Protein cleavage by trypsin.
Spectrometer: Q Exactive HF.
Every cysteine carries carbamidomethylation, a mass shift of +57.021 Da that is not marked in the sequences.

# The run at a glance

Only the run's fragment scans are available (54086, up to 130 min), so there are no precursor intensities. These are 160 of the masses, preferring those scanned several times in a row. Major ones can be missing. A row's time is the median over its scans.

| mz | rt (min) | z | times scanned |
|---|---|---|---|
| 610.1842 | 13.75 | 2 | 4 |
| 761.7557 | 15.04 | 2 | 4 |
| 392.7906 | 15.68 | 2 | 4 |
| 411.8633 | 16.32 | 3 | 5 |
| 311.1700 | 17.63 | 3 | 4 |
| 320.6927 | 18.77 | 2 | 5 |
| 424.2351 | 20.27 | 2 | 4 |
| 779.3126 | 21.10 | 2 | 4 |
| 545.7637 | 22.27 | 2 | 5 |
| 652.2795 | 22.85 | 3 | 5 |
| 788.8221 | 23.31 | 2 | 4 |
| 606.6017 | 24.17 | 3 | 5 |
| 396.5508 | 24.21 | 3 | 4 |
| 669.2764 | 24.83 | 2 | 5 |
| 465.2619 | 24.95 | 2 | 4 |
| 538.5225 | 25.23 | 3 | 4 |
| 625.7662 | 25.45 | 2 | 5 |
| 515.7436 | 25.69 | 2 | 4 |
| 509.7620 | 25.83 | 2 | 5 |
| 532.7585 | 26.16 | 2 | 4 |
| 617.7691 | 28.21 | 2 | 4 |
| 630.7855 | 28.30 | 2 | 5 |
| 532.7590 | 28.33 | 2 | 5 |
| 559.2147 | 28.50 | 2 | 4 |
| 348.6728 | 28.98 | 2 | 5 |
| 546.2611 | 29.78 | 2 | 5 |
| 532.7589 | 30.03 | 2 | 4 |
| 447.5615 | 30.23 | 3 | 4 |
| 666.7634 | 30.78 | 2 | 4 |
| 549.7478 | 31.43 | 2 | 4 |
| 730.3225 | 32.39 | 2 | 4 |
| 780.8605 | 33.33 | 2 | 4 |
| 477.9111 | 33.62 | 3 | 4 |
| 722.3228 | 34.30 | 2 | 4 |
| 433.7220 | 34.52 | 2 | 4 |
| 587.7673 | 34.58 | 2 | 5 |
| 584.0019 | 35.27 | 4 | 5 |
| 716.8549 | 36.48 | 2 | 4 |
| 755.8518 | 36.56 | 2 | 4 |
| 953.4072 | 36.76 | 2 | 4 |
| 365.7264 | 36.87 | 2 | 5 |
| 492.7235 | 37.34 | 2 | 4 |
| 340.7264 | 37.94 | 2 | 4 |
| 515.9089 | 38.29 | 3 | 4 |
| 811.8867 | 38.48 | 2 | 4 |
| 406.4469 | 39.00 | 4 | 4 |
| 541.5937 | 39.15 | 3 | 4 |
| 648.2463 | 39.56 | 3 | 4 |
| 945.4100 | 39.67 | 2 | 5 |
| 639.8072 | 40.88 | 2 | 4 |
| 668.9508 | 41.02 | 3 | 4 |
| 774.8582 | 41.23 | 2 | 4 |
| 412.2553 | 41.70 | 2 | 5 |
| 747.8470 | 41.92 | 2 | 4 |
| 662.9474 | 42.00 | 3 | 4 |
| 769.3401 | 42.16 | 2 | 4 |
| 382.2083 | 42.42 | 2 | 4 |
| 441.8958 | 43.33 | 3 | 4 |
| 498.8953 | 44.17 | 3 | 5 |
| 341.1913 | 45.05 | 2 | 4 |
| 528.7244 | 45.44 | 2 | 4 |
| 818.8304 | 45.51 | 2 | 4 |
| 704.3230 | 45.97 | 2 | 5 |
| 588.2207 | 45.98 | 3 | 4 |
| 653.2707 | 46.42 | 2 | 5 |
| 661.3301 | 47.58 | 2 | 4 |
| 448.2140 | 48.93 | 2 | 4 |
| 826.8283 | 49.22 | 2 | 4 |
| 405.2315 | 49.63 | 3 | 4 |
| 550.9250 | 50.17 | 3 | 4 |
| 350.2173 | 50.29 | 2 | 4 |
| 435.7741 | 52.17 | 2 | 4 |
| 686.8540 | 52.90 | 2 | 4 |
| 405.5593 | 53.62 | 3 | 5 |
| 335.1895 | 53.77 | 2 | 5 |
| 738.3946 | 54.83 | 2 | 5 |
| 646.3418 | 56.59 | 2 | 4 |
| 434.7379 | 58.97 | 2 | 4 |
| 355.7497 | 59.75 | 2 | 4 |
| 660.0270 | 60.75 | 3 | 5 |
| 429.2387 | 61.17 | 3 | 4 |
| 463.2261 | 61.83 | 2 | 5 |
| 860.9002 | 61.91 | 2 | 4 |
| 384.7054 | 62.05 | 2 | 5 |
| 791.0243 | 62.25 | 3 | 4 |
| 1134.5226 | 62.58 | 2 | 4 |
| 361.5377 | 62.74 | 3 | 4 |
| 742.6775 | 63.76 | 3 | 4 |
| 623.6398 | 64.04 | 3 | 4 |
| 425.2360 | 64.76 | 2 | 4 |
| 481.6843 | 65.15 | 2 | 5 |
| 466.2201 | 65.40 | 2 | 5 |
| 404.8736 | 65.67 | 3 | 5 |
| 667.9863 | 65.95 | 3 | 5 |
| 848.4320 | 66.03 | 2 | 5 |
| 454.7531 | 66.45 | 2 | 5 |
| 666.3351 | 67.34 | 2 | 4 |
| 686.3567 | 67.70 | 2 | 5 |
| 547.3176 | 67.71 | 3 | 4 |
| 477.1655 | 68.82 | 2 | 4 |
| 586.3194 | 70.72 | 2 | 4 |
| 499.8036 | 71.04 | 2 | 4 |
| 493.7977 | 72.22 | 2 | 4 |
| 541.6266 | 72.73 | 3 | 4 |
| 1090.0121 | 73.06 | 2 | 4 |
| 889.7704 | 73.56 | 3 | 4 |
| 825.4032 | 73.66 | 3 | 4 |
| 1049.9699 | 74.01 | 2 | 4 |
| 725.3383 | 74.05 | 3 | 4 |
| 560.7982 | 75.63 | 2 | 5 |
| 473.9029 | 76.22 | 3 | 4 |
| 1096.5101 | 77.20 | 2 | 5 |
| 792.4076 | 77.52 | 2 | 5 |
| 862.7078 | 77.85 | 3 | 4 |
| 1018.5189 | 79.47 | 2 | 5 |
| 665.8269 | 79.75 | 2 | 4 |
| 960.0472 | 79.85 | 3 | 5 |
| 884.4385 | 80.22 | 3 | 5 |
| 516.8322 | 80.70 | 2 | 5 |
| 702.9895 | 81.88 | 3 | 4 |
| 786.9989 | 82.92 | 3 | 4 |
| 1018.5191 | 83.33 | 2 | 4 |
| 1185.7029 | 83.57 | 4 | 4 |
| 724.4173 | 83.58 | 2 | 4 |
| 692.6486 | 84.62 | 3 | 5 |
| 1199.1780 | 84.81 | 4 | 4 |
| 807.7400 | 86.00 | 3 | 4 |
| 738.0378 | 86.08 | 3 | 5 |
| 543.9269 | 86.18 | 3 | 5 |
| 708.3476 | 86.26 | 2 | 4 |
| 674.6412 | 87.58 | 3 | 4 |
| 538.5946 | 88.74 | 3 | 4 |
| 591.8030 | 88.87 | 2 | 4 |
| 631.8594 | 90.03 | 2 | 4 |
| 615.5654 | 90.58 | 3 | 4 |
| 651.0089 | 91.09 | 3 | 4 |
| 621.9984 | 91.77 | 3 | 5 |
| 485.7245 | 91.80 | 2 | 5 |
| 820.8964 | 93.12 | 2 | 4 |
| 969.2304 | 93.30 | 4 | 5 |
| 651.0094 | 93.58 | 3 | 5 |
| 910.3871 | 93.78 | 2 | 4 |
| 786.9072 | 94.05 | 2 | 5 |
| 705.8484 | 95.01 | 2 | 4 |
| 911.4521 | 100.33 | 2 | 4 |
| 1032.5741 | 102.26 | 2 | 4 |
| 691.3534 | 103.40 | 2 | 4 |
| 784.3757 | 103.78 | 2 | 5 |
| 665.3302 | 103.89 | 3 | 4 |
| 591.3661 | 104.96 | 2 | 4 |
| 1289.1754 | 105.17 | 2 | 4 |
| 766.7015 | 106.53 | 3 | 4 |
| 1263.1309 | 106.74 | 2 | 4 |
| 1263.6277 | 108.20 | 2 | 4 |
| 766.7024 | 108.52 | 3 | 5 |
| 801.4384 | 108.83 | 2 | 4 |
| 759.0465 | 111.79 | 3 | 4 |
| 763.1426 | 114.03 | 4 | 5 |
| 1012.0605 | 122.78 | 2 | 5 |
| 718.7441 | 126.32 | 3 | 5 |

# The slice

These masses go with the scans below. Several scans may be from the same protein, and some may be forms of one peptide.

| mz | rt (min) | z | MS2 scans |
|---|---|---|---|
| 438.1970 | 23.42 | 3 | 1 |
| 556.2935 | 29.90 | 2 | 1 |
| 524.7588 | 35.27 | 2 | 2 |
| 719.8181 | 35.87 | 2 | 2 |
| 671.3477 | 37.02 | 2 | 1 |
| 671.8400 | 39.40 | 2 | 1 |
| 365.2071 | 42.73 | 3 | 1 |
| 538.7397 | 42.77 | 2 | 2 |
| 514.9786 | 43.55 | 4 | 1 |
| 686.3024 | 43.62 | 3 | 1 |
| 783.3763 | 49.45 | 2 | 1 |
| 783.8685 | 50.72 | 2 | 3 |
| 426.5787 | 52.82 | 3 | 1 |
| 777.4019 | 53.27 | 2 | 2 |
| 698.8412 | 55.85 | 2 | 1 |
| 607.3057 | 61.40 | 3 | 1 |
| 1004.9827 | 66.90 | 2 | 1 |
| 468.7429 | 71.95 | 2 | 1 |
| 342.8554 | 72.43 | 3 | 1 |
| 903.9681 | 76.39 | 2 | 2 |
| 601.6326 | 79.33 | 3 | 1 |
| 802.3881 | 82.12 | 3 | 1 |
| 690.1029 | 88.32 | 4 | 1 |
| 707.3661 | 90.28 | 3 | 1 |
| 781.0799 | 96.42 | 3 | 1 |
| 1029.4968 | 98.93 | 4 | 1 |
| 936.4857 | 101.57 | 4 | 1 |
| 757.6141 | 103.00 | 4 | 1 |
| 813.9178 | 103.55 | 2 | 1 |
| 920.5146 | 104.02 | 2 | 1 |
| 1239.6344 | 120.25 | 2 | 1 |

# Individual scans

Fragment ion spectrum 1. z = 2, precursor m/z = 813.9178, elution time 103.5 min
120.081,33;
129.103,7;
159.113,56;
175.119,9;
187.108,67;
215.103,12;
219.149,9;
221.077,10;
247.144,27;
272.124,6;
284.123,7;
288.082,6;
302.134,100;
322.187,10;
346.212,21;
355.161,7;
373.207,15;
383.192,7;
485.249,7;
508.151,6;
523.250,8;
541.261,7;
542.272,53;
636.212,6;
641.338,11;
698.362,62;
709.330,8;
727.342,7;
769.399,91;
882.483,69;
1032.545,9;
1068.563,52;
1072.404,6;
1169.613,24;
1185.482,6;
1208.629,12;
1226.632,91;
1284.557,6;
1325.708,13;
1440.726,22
Peptide call: SVDVGTWIAGVGYRF
Reliability: 0.99
Other candidates: n/a
Explained peaks:
120.081	Imm-F
159.113	a2
187.108	b2
215.103	internal VD
272.124	internal DVG
284.123	b3-18
302.134	b3
322.187	y2
383.192	b4-18
485.249	y3
541.261	b6-18
542.272	y4
641.338	y5
698.362	y6
727.342	b7-18
769.399	y7
882.483	y8
1068.563	y9
1169.613	y10
1208.629	y11-18
1226.632	y11
1325.708	y12
1440.726	y13

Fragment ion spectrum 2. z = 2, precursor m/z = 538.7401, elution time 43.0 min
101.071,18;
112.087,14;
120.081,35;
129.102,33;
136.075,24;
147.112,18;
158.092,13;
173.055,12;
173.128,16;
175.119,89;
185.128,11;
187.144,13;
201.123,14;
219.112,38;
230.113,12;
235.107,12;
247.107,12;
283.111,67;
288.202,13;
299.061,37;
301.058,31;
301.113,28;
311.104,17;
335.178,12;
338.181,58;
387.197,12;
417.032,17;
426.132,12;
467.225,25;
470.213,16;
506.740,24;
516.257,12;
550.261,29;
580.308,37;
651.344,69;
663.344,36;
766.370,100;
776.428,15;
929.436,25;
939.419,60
Peptide call: M[Dioxidation]FDAIEYR
Reliability: 0.90
Other candidates: n/a
Explained peaks:
112.087	Imm-R-17
120.081	Imm-F
136.075	Imm-Y
158.092	y1-17
175.119	y1
185.128	internal AI
283.111	a2
311.104	b2
338.181	y2
426.132	b3
467.225	y3
580.308	y4
651.344	y5
766.370	y6

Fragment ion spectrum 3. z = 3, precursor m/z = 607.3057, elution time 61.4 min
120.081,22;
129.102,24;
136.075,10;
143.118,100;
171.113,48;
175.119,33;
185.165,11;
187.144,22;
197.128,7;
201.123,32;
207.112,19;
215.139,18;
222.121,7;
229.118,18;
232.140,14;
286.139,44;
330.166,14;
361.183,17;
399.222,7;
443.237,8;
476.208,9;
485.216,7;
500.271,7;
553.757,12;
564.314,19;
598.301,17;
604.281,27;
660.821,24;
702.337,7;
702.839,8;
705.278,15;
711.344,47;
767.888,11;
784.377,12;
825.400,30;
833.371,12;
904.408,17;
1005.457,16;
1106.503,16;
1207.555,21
Peptide call: GLDITLTTTAKNDDEGR
Reliability: 0.99
Other candidates: n/a
Explained peaks:
143.118	a2
171.113	b2
175.119	y1
187.144	internal IT-28
197.128	internal IT-18
201.123	internal LD-28
215.139	internal IT
229.118	internal LD
232.140	y2
286.139	b3
330.166	internal DIT
361.183	y3
399.222	b4
476.208	y4
500.271	b5
553.757	y10^2+
604.281	y11^2+
660.821	y12^2+
702.337	y13-18^2+
702.839	y13-17^2+
705.278	y6
711.344	y13^2+
767.888	y14^2+
825.400	y15^2+
833.371	y7
904.408	y8
1005.457	y9
1106.503	y10
1207.555	y11

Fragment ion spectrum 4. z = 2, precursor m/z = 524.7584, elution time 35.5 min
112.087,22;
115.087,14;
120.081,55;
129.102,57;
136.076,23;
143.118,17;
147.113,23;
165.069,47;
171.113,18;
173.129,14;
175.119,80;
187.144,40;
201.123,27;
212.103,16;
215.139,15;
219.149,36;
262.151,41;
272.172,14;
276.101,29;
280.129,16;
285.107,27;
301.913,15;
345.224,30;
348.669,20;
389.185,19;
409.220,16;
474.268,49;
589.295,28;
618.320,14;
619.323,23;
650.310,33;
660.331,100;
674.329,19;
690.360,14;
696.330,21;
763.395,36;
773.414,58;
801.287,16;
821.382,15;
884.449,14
Peptide call: M[Oxidation]QIADEGIR
Reliability: 0.99
Other candidates: n/a
Explained peaks:
112.087	Imm-R-17
175.119	y1
212.103	b2-64
276.101	b2
345.224	y3
389.185	b3
474.268	y4
589.295	y5
660.331	y6
773.414	y7
884.449	y8-17

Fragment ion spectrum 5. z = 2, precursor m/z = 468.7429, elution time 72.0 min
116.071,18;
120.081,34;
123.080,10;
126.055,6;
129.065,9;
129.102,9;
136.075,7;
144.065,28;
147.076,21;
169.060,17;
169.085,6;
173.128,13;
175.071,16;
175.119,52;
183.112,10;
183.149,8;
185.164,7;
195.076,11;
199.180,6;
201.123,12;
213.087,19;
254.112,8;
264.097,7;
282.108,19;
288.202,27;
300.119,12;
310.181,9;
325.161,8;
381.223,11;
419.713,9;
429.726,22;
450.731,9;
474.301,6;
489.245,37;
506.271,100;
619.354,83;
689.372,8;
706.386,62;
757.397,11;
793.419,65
Peptide call: TESLLW[Dioxidation]R
Reliability: 0.85
Other candidates: n/a
Explained peaks:
173.128	internal SL-28
175.119	y1
183.112	internal SL-18
201.123	internal SL
213.087	b2-18
300.119	b3-18
310.181	y4^2+
489.245	y3-17
506.271	y3
619.354	y4
706.386	y5

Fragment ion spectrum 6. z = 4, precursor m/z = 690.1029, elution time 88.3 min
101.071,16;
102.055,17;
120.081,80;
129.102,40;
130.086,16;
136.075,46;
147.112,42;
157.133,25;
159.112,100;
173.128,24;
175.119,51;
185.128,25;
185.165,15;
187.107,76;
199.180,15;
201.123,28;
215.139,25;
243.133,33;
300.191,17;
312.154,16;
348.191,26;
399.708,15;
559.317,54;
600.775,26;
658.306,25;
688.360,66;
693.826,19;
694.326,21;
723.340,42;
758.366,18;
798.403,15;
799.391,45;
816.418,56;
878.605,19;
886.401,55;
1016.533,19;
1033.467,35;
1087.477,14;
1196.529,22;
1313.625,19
Peptide call: SVLEAENSAEREALLESLQEGQQVK
Reliability: 0.90
Other candidates: n/a
Explained peaks:
101.071	Imm-Q
102.055	Imm-E
129.102	y1-18
130.086	y1-17
147.112	y1
157.133	internal AL-28
159.112	a2
173.128	internal SL-28
185.128	internal AL
187.107	b2
201.123	internal SL
215.139	internal LE-28
243.133	internal LE
300.191	b3
399.708	y7-18^2+
559.317	y5
658.306	b12^2+
688.360	y6
693.826	b13^2+
694.326	b13^2+ M+1
798.403	y7-18
799.391	y7-17
816.418	y7
1016.533	y9

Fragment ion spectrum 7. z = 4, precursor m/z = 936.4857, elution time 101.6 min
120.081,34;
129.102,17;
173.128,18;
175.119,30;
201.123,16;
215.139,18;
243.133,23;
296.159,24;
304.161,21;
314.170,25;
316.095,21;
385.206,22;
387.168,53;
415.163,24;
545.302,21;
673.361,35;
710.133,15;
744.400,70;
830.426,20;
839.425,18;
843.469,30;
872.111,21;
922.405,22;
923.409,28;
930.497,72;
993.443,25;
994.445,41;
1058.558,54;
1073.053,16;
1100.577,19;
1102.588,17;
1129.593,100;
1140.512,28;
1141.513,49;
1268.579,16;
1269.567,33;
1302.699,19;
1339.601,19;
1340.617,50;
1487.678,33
Peptide call: [Gln->pyro-Glu]-QM[Oxidation]GVPVHINIEEIRKPELDGM[Oxidation]LVAQSVAQQLER
Reliability: 0.90
Other candidates: n/a
Explained peaks:
175.119	y1
215.139	internal IE-28
243.133	internal IE
304.161	y2
316.095	b3
387.168	a4
415.163	b4
545.302	y4
673.361	y5
744.400	y6
843.469	y7
872.111	b23^3+
930.497	y8
1058.558	y9
1129.593	y10

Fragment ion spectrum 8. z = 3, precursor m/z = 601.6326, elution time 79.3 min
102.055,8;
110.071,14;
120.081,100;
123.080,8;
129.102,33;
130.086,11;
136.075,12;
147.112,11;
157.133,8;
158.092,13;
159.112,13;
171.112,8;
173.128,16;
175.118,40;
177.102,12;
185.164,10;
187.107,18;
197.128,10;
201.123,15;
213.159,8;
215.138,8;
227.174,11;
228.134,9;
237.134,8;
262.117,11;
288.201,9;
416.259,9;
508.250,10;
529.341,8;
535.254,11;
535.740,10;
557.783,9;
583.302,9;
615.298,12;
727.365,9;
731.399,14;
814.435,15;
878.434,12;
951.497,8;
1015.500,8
Peptide call: AGFNAIDVHM[Oxidation]SDILAGR
Reliability: 0.99
Other candidates: n/a
Explained peaks:
110.071	Imm-H
120.081	Imm-F
158.092	y1-17
175.118	y1
227.174	internal IL
237.134	internal VH
262.117	internal FN
416.259	y4
508.250	y9^2+
529.341	y5
557.783	y10^2+
583.302	y11-64^2+
615.298	y11^2+
731.399	y7
814.435	y8-64
878.434	y8
951.497	y9-64
1015.500	y9

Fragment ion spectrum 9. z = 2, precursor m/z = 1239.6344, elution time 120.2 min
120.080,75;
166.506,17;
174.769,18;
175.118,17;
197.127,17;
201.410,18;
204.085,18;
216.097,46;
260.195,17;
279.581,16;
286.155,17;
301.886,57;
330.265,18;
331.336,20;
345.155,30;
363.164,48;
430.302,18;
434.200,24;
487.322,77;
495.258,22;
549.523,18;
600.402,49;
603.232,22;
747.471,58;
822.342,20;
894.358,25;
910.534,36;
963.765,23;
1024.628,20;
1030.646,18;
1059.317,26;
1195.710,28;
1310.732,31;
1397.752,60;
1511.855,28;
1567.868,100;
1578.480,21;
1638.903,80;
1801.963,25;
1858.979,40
Peptide call: NTFAGEGYAGLSDTALYFIGGIIK
Reliability: 0.99
Other candidates: n/a
Explained peaks:
120.080	Imm-F
216.097	b2
260.195	y2
345.155	b3-18
363.164	b3
430.302	y4
434.200	b4
487.322	y5
495.258	internal ALYF
600.402	y6
603.232	b6-17
747.471	y7
822.342	b8-18
894.358	b9-17
910.534	y8
1195.710	y11
1310.732	y12
1397.752	y13
1567.868	y15
1638.903	y16
1801.963	y17
1858.979	y18

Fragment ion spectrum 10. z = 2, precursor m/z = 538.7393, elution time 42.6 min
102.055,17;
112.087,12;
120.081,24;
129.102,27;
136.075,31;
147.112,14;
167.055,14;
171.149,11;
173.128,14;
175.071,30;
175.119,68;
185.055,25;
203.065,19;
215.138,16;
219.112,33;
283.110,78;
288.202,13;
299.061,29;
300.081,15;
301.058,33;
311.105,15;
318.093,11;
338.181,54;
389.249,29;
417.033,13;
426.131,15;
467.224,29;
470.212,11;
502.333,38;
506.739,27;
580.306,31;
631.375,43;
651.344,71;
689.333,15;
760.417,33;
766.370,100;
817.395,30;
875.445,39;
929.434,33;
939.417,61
Same precursor as scan 2 and at about the same time. Shared peaks include that scan's b2, b3, y1, y2, y3, y4, y5 and y6.
Peptide call: M[Dioxidation]FDAIEYR
Reliability: 0.90
Other candidates: n/a
Explained peaks:
102.055	Imm-E
112.087	Imm-R-17
120.081	Imm-F
136.075	Imm-Y
175.119	y1
283.110	a2
311.105	b2
338.181	y2
426.131	b3
467.224	y3
580.306	y4
651.344	y5
766.370	y6

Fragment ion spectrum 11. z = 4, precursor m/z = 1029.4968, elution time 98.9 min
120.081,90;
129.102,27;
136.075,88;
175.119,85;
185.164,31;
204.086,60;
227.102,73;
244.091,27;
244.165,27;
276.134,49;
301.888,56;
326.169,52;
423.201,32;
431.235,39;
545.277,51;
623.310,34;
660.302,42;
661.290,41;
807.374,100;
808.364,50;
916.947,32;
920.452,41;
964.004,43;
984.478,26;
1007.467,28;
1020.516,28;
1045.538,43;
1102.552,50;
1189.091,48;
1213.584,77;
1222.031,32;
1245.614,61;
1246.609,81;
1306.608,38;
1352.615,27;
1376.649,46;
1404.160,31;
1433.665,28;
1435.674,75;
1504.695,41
Peptide call: AGDYLVLHDTGAYGASM[Oxidation]SSNYNSRPLLPEVLFDNGQAR
Reliability: 0.90
Other candidates: n/a
Explained peaks:
120.081	Imm-F
136.075	Imm-Y
175.119	y1
227.102	internal PE
244.091	b3
326.169	internal PEV
431.235	y4
545.277	y5
623.310	y11^2+
660.302	y6
807.374	y7
920.452	y8
984.478	b9
1189.091	y21^2+
1213.584	b12
1245.614	y11
1246.609	y11 M+1
1376.649	b13
1433.665	b14
1435.674	b27^2+
1504.695	b15

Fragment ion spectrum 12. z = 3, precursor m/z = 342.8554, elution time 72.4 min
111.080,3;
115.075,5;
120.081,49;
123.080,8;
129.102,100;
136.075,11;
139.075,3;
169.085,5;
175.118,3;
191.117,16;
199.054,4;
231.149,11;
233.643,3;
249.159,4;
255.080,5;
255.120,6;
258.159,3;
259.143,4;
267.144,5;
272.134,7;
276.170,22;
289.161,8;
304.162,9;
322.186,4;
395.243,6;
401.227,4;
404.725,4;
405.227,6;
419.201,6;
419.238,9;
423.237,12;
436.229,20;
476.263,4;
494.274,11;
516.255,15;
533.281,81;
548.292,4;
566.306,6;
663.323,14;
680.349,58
Peptide call: AFKFPFRN
Reliability: 0.99
Other candidates: n/a
Explained peaks:
120.081	Imm-F
191.117	a2
267.144	y4^2+
272.134	y2-17
276.170	internal FK
289.161	y2
401.227	internal PFR
404.725	y6^2+
419.201	y3-17
423.237	internal FKF
436.229	y3
476.263	b4-18
494.274	b4
516.255	y4-17
533.281	y4
548.292	internal FPFR
663.323	y5-17
680.349	y5

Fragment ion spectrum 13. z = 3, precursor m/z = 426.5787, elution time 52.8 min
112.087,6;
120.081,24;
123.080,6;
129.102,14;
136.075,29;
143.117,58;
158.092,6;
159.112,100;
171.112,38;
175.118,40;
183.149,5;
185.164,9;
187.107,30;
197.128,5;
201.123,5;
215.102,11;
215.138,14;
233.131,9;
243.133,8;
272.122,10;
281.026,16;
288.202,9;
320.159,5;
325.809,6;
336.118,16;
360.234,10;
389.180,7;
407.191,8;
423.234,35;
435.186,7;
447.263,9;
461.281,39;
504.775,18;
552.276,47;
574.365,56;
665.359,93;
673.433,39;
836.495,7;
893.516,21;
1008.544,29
Peptide call: VAVDGYVITGKR
Reliability: 0.99
Other candidates: n/a
Explained peaks:
112.087	Imm-R-17
136.075	Imm-Y
143.117	a2
158.092	y1-17
171.112	b2
175.118	y1
187.107	internal VD-28
197.128	internal IT-18
215.102	internal VD
215.138	internal IT
272.122	internal VDG
320.159	internal GYV
336.118	internal DGY
360.234	y3
435.186	internal VDGY
447.263	y8^2+
461.281	y4
504.775	y9^2+
574.365	y5
673.433	y6
836.495	y7
893.516	y8
1008.544	y9

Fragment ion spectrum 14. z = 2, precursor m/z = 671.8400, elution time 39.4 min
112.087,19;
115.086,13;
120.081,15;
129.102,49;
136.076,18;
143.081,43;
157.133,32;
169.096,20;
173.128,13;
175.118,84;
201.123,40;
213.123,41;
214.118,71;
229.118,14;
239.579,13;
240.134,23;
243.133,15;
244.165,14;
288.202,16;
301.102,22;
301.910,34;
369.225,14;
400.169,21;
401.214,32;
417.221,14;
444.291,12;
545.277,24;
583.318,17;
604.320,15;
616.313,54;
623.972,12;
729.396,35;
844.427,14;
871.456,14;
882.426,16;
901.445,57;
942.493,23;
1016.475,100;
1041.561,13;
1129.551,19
Peptide call: AAALN[Deamidated]GDIAQNQR
Reliability: 0.99
Other candidates: n/a
Explained peaks:
112.087	Imm-R-17
115.086	a2
143.081	b2
175.118	y1
201.123	internal LN[Deamidated]-28
214.118	b3
229.118	internal LN[Deamidated]
417.221	y3
545.277	y4
616.313	y5
729.396	y6
844.427	y7
901.445	y8
1016.475	y9
1129.551	y10

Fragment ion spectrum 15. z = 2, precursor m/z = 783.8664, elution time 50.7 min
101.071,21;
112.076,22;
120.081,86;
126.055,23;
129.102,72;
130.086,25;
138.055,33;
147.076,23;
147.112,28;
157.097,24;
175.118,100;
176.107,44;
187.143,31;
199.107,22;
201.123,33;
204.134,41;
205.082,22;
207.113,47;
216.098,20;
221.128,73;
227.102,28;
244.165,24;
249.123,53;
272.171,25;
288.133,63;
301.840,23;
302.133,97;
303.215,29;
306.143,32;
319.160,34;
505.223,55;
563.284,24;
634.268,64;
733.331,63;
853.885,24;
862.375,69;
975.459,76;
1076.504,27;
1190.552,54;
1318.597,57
Peptide call: FTGANTLEVEGEN[Deamidated]GK
Reliability: 0.99
Other candidates: n/a
Explained peaks:
120.081	Imm-F
129.102	y1-18
130.086	y1-17
147.112	y1
204.134	y2
216.098	internal NT
221.128	a2
249.123	b2
288.133	b3-18
302.133	y3-17
306.143	b3
319.160	y3
505.223	y5
634.268	y6
733.331	y7
862.375	y8
975.459	y9
1076.504	y10
1190.552	y11
1318.597	y13

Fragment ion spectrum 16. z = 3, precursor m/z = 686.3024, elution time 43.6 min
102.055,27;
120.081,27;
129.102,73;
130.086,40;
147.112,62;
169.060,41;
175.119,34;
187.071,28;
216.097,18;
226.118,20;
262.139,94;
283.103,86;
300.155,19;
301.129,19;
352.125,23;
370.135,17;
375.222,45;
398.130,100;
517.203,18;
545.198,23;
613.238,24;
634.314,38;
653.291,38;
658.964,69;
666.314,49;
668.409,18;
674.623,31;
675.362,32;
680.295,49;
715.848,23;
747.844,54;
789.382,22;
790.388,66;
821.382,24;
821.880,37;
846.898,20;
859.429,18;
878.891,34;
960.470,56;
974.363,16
Peptide call: EGNDFYHEM[Oxidation]KDSNVLDK
Reliability: 0.99
Other candidates: n/a
Explained peaks:
102.055	a1
120.081	Imm-F
129.102	y1-18
130.086	y1-17
147.112	y1
169.060	b2-18
187.071	b2
262.139	y2
283.103	b3-18
301.129	internal YH
375.222	y3
398.130	b4-18
545.198	b5-18
634.314	y11-64^2+
666.314	y11^2+
675.362	y6
680.295	p-18^3+
715.848	y12-64^2+
747.844	y12^2+
789.382	y13-64^2+
790.388	y7
821.382	y13^2+
821.880	y13^2+ M+1
846.898	y14-64^2+
878.891	y14^2+
974.363	b8-18

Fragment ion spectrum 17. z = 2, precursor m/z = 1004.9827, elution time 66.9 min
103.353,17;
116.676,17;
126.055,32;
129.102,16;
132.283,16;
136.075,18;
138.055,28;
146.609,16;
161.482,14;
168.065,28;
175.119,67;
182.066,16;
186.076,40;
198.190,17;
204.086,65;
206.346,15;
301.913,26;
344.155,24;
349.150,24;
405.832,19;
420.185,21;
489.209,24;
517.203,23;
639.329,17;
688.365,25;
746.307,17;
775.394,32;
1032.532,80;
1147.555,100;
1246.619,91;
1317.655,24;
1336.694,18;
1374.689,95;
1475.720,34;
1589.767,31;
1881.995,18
Peptide call: AGYGANTGAVDGSLSEEAALR
Reliability: 0.99
Other candidates: n/a
Explained peaks:
136.075	Imm-Y
175.119	y1
344.155	internal GANT
349.150	b4
420.185	b5
517.203	b6-17
688.365	y6
746.307	b9-17
775.394	y7
1032.532	y10
1147.555	y11
1246.619	y12
1317.655	y13
1374.689	y14
1475.720	y15
1589.767	y16

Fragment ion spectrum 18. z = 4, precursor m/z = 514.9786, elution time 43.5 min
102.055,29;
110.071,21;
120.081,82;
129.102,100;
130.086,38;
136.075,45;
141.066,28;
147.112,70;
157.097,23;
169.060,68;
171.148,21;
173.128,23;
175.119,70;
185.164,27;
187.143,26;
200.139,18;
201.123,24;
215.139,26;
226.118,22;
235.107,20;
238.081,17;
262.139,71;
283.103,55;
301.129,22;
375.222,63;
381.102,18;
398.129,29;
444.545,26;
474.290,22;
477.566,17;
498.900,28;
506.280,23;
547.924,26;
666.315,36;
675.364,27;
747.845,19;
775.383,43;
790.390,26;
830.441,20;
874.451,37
Same neutral mass as scan 16, in a different charge state and at about the same time. Recurring here: that scan's y1, y2, y3, y6, y7, y11^2+ and y12^2+.
Peptide call: EGNDFYHEM[Oxidation]KDSNVLDK
Reliability: 0.99
Other candidates: n/a
Explained peaks:
102.055	a1
110.071	Imm-H
120.081	Imm-F
129.102	y1-18
130.086	y1-17
136.075	Imm-Y
147.112	y1
169.060	b2-18
262.139	y2
283.103	b3-18
301.129	internal YH
375.222	y3
398.129	b4-18
444.545	y11^3+
474.290	y4
498.900	y12^3+
547.924	y13^3+
666.315	y11^2+
675.364	y6
747.845	y12^2+
790.390	y7

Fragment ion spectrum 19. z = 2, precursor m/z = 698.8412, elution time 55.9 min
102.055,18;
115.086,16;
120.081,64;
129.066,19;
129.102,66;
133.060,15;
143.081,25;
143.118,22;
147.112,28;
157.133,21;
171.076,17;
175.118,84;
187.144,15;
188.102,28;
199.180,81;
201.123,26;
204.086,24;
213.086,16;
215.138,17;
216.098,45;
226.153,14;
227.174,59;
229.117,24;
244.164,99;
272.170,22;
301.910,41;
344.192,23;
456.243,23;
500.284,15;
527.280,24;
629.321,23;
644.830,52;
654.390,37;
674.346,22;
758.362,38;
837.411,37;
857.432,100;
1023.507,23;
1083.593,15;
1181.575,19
Peptide call: NTGTSVYFAPDPK
Reliability: 0.99
Other candidates: n/a
Explained peaks:
120.081	Imm-F
129.102	y1-18
147.112	y1
188.102	a2
216.098	b2
226.153	y2-18
244.164	y2
456.243	y4
527.280	y5
674.346	y6
837.411	y7
1023.507	y9
1181.575	y11

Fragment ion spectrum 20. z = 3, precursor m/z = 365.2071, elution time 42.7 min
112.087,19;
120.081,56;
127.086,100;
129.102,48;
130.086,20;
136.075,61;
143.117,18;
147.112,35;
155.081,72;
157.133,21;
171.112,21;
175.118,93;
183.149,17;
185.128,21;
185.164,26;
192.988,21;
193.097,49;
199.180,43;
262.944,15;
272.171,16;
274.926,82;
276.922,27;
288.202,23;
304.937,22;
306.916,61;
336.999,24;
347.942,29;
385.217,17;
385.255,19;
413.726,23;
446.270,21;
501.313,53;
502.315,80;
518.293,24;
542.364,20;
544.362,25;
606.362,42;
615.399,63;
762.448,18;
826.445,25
Peptide call: GPLGYAM[Oxidation]IKK
Reliability: 0.99
Other candidates: n/a
Explained peaks:
127.086	a2
129.102	y1-18
130.086	y1-17
136.075	Imm-Y
147.112	y1
155.081	b2
385.217	y6^2+
413.726	y7^2+
542.364	y5-64
606.362	y5
762.448	y7-64
826.445	y7

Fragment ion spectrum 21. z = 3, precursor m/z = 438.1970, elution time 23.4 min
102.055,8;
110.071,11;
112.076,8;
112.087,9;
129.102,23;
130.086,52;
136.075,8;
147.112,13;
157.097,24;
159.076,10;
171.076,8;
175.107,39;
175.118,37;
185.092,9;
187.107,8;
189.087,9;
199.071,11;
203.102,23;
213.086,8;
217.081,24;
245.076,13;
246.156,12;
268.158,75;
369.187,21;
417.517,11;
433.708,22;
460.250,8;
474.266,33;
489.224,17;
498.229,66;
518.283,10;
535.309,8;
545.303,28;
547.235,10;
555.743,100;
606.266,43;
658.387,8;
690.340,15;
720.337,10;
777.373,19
Peptide call: TTDEESDGFRR
Reliability: 0.99
Other candidates: n/a
Explained peaks:
102.055	Imm-E
112.087	Imm-R-17
175.107	a2
175.118	y1
185.092	b2-18
189.087	internal TD-28
199.071	internal TD-18
203.102	b2
217.081	internal TD
245.076	internal DE
268.158	y4^2+
369.187	y6^2+
433.708	y7^2+
489.224	y8-18^2+
498.229	y8^2+
518.283	y4-17
535.309	y4
547.235	y9-17^2+
555.743	y9^2+
606.266	y10^2+
720.337	y6-17

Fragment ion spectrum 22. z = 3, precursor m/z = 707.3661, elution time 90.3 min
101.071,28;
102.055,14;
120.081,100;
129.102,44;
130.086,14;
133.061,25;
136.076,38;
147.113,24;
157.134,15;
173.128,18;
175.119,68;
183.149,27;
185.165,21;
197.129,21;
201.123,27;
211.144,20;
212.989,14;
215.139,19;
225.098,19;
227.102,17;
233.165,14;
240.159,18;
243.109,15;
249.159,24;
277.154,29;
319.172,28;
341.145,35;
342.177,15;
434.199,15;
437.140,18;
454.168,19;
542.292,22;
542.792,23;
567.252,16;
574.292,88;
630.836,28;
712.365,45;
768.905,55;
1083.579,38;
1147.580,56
Peptide call: GGQNNLLYLPLDKM[Dioxidation]IEGGR
Reliability: 0.40
Other candidates: n/a
Explained peaks:
101.071	Imm-Q
102.055	Imm-E
136.076	Imm-Y
175.119	y1
225.098	b3-18
243.109	b3
342.177	internal NNL
454.168	b5-17
567.252	b6-17
574.292	y10^2+
630.836	y11^2+
712.365	y12^2+
768.905	y13^2+
1147.580	y10

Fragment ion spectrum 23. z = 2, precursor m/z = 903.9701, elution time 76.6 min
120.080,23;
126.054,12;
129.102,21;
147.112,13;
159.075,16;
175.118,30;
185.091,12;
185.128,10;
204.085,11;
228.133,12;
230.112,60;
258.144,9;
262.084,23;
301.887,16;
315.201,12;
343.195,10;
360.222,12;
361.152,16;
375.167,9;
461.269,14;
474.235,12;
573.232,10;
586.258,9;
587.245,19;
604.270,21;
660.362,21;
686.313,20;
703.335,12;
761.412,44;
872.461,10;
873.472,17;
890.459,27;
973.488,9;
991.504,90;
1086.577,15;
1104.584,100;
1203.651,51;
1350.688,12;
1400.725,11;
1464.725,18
Peptide call: SAALNM[Oxidation]VITETGAATAAAK
Reliability: 0.99
Other candidates: n/a
Explained peaks:
129.102	y1-18
147.112	y1
159.075	b2
185.128	internal AL
228.133	internal LN
230.112	b3
262.084	internal NM[Oxidation]
315.201	a4
343.195	b4
360.222	y4
361.152	internal NM[Oxidation]V
375.167	internal LNM[Oxidation]
461.269	y5
474.235	internal LNM[Oxidation]V
586.258	b6-18
587.245	b6-17
604.270	b6
660.362	y8
686.313	b7-17
703.335	b7
761.412	y9
890.459	y10
973.488	y11-18
991.504	y11
1086.577	y12-18
1104.584	y12
1203.651	y13
1350.688	y14
1400.725	y15-64
1464.725	y15

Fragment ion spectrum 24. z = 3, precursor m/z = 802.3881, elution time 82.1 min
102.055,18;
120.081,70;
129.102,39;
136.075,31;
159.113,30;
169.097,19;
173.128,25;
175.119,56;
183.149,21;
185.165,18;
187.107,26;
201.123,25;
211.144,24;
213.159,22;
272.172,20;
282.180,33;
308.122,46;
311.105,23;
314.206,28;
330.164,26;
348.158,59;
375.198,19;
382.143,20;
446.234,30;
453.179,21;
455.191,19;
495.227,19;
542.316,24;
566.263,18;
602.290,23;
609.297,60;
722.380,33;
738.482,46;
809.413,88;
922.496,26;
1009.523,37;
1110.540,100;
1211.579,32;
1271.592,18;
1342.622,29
Peptide call: QKQYAPM[Oxidation]SIADM[Dioxidation]ALSLYAAER
Reliability: 0.35
Other candidates: n/a
Explained peaks:
102.055	Imm-E
120.081	b2-18^2+
136.075	Imm-Y
175.119	y1
314.206	internal LSL
348.158	internal M[Oxidation]SI
375.198	y3
446.234	y4
602.290	b5-17
609.297	y5
722.380	y6
809.413	y7
922.496	y8
1271.592	y11
1342.622	y12

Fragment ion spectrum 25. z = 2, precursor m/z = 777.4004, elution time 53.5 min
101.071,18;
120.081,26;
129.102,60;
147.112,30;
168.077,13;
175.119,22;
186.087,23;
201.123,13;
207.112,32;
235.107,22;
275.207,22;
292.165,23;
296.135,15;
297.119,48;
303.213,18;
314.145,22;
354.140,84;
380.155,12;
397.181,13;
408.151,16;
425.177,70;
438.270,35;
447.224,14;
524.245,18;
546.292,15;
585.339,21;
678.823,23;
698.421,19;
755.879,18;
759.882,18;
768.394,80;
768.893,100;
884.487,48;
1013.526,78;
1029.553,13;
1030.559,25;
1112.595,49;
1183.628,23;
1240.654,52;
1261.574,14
Peptide call: QGQGAVEGELFYKK
Reliability: 0.99
Other candidates: n/a
Explained peaks:
101.071	a1
120.081	Imm-F
129.102	y1-18
147.112	y1
168.077	b2-18
186.087	b2
275.207	y2
292.165	internal YK
296.135	b3-18
297.119	b3-17
314.145	b3
354.140	b4-17
425.177	b5-17
438.270	y3
447.224	internal GELF
524.245	b6-17
585.339	y4
698.421	y5
768.394	p-18^2+
768.893	p-17^2+
884.487	y7
1013.526	y8
1112.595	y9
1183.628	y10
1240.654	y11
1261.574	b12-18

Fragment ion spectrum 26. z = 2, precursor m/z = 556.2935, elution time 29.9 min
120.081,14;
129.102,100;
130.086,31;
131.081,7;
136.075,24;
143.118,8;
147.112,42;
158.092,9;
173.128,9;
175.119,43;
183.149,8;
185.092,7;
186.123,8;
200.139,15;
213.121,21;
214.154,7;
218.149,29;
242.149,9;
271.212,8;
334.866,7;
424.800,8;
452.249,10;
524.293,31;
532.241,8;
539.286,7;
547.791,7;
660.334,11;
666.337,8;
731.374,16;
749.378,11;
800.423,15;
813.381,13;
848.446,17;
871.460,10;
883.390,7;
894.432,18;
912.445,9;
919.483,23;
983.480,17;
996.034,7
Peptide call: KAVM[Oxidation]VDAYAK
Reliability: 0.99
Other candidates: n/a
Explained peaks:
129.102	y1-18
130.086	y1-17
136.075	Imm-Y
147.112	y1
200.139	b2
218.149	y2
271.212	a3
452.249	y4
524.293	p-64^2+
660.334	b6
666.337	y6
731.374	b7
749.378	y7-64
813.381	y7
848.446	y8-64
894.432	b8
912.445	y8
919.483	y9-64
983.480	y9

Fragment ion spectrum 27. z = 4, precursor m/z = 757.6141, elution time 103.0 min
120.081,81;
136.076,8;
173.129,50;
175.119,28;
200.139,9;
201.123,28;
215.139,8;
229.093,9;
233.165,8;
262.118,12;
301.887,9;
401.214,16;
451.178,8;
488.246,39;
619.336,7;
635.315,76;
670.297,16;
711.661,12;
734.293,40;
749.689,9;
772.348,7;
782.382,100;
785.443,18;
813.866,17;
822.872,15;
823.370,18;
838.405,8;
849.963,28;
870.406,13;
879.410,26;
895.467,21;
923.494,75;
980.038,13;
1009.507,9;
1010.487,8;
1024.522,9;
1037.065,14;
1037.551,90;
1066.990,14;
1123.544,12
Peptide call: M[Oxidation]M[Oxidation]RPGEPPTKDAAETLFNNLFFSPER
Reliability: 0.99
Other candidates: n/a
Explained peaks:
120.081	Imm-F
175.119	y1
215.139	internal TL
229.093	internal NN
262.118	internal FN
401.214	y3
451.178	b3
488.246	y4
635.315	y5
670.297	b6-64
711.661	b19^3+
734.293	b6
772.348	b14^2+
782.382	y6
813.866	b15-18^2+
822.872	b15^2+
823.370	b15^2+ M+1
870.406	b16-18^2+
879.410	b16^2+
895.467	y7
1009.507	y8
1066.990	b19^2+
1123.544	y9

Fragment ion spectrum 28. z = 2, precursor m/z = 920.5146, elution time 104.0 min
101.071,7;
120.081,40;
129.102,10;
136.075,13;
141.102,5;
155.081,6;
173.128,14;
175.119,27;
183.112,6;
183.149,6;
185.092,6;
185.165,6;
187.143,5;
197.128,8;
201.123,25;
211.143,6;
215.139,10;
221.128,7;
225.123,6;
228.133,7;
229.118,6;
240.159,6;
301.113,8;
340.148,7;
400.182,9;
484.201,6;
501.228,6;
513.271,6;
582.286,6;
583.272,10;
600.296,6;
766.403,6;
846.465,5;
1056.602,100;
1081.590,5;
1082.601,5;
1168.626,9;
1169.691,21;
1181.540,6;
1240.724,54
Peptide call: TVADNVALPLTLAGELSR
Reliability: 0.90
Other candidates: n/a
Explained peaks:
173.128	a2
175.119	y1
183.112	b2-18
183.149	internal LP-28
187.143	internal LT-28
197.128	internal LT-18
201.123	b2
211.143	internal LP
215.139	internal LT
301.113	internal ADN
400.182	internal VADN
484.201	b5-17
501.228	b5
582.286	b6-18
583.272	b6-17
600.296	b6
766.403	b8-18
846.465	y8
1056.602	y10
1169.691	y11
1240.724	y12

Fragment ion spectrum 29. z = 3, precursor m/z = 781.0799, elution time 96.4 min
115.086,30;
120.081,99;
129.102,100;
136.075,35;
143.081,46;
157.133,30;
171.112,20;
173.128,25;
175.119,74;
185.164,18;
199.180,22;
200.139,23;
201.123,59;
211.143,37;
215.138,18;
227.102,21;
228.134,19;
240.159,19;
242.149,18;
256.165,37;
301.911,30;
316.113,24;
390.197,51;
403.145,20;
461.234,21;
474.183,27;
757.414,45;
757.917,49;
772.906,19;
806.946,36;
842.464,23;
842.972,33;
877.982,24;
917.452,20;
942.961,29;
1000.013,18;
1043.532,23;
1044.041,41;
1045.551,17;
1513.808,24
Peptide call: AALSDEAAVGGLQIKLDDLAKGDA
Reliability: 0.90
Other candidates: n/a
Explained peaks:
115.086	a2
143.081	b2
228.134	internal AVG
242.149	internal AAV
256.165	b3
316.113	internal DEA
390.197	y4
403.145	internal SDEA
461.234	y5
757.414	y15^2+
757.917	y15^2+ M+1
806.946	y16^2+
842.464	y17^2+
842.972	y17^2+ M+1
877.982	y18^2+
917.452	y9
1000.013	y20^2+
1043.532	y21^2+
1044.041	y21^2+ M+1
1045.551	y10
1513.808	y15

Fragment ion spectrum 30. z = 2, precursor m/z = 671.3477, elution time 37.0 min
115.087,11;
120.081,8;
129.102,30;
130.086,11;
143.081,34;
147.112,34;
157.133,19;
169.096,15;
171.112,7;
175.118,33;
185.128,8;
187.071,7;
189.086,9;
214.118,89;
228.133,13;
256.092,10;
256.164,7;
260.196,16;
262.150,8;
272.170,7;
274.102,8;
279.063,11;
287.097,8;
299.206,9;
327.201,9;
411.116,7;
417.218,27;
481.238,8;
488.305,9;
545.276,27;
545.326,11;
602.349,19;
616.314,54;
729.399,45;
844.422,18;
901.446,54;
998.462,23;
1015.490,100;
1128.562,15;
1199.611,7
Relative to scan 14, the neutral mass is about 0.98 Da lighter. Recurring here: that scan's b3, y1, y3, y4, y5, y6, y7 and y8. Moved by the same mass: scan 14's y9 to 1015.490, y10 to 1128.562.
Peptide call: AAALNGDIAQNQR
Reliability: 0.99
Other candidates: n/a
Explained peaks:
115.087	a2
143.081	b2
157.133	internal AL-28
175.118	y1
185.128	internal AL
214.118	b3
228.133	internal LN
256.164	internal AAL
287.097	internal NGD
299.206	a4
327.201	b4
417.218	y3
481.238	b6-17
545.276	y4
616.314	y5
729.399	y6
844.422	y7
901.446	y8
998.462	y9-17
1015.490	y9
1128.562	y10
1199.611	y11

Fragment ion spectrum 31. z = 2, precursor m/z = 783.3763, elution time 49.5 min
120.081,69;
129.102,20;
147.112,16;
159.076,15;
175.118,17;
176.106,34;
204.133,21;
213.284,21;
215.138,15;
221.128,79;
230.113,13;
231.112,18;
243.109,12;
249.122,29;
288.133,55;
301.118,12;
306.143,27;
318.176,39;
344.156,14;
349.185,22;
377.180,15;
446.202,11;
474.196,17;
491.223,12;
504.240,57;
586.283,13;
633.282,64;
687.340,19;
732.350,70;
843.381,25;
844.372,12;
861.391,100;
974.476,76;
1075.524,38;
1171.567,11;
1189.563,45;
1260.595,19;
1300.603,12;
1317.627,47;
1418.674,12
Relative to scan 15, this peptide measures about 0.98 Da lighter. The peaks in common include that scan's b2, b3, y1 and y2. Shifted by that mass: scan 15's y3 to 318.176, y5 to 504.240, y6 to 633.282, y7 to 732.350, y8 to 861.391.
Peptide call: FTGANTLEVEGENGK
Reliability: 0.99
Other candidates: n/a
Explained peaks:
120.081	Imm-F
129.102	y1-18
147.112	y1
159.076	internal TG
204.133	y2
215.138	internal TL
221.128	a2
230.113	internal TGA
231.112	b2-18
243.109	internal GAN
249.122	b2
288.133	b3-18
306.143	b3
318.176	y3
344.156	internal TGAN
349.185	a4
377.180	b4
474.196	b5-17
491.223	b5
504.240	y5
586.283	y11-18^2+
633.282	y6
687.340	b7-18
732.350	y7
843.381	y8-18
844.372	y8-17
861.391	y8
974.476	y9
1075.524	y10
1189.563	y11
1260.595	y12
1300.603	y13-17
1317.627	y13
1418.674	y14

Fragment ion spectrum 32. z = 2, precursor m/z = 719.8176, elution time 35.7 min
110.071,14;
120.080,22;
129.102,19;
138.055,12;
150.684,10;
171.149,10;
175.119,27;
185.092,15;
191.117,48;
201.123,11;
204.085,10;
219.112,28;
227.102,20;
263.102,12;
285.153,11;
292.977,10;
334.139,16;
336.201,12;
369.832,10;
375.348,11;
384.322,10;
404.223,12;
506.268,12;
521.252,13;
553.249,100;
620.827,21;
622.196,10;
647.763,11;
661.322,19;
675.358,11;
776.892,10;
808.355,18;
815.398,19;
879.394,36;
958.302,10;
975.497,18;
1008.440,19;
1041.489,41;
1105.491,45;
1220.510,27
Peptide call: AFDPEAM[Oxidation]QETQR
Reliability: 0.99
Other candidates: n/a
Explained peaks:
120.080	Imm-F
175.119	y1
191.117	a2
219.112	b2
227.102	internal PE
263.102	internal FD
334.139	b3
404.223	y3
521.252	y9-64^2+
553.249	y9^2+
661.322	y5
808.355	y6
815.398	y7-64
879.394	y7
1008.440	y8
1041.489	y9-64
1105.491	y9
1220.510	y10

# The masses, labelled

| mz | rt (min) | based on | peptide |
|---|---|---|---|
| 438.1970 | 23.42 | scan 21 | TTDEESDGFRR |
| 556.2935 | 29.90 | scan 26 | KAVM[Oxidation]VDAYAK |
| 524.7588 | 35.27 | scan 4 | M[Oxidation]QIADEGIR |
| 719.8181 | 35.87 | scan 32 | AFDPEAM[Oxidation]QETQR |
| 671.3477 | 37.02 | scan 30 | AAALNGDIAQNQR |
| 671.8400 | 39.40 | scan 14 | AAALN[Deamidated]GDIAQNQR |
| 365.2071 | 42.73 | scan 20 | GPLGYAM[Oxidation]IKK |
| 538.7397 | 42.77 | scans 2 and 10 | M[Dioxidation]FDAIEYR |
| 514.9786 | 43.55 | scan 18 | EGNDFYHEM[Oxidation]KDSNVLDK |
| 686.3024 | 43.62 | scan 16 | EGNDFYHEM[Oxidation]KDSNVLDK |
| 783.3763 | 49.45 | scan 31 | FTGANTLEVEGENGK |
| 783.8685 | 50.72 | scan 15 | FTGANTLEVEGEN[Deamidated]GK |
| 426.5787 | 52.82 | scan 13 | VAVDGYVITGKR |
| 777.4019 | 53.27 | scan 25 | QGQGAVEGELFYKK |
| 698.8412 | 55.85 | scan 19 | NTGTSVYFAPDPK |
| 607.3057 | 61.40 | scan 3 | GLDITLTTTAKNDDEGR |
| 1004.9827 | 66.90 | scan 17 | AGYGANTGAVDGSLSEEAALR |
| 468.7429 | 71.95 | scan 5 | TESLLW[Dioxidation]R |
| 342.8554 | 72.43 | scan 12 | AFKFPFRN |
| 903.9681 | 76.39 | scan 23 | SAALNM[Oxidation]VITETGAATAAAK |
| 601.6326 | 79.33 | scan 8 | AGFNAIDVHM[Oxidation]SDILAGR |
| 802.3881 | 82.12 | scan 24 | QKQYAPM[Oxidation]SIADM[Dioxidation]ALSLYAAER (only a guess) |
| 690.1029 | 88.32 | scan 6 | SVLEAENSAEREALLESLQEGQQVK |
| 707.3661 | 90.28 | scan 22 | GGQNNLLYLPLDKM[Dioxidation]IEGGR (only a guess) |
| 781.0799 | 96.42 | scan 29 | AALSDEAAVGGLQIKLDDLAKGDA |
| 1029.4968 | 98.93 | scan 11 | AGDYLVLHDTGAYGASM[Oxidation]SSNYNSRPLLPEVLFDNGQAR |
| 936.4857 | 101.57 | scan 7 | [Gln->pyro-Glu]-QM[Oxidation]GVPVHINIEEIRKPELDGM[Oxidation]LVAQSVAQQLER |
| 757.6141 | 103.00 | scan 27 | M[Oxidation]M[Oxidation]RPGEPPTKDAAETLFNNLFFSPER |
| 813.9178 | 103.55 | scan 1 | SVDVGTWIAGVGYRF |
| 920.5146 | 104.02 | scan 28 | TVADNVALPLTLAGELSR |
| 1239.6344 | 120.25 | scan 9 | NTFAGEGYAGLSDTALYFIGGIIK |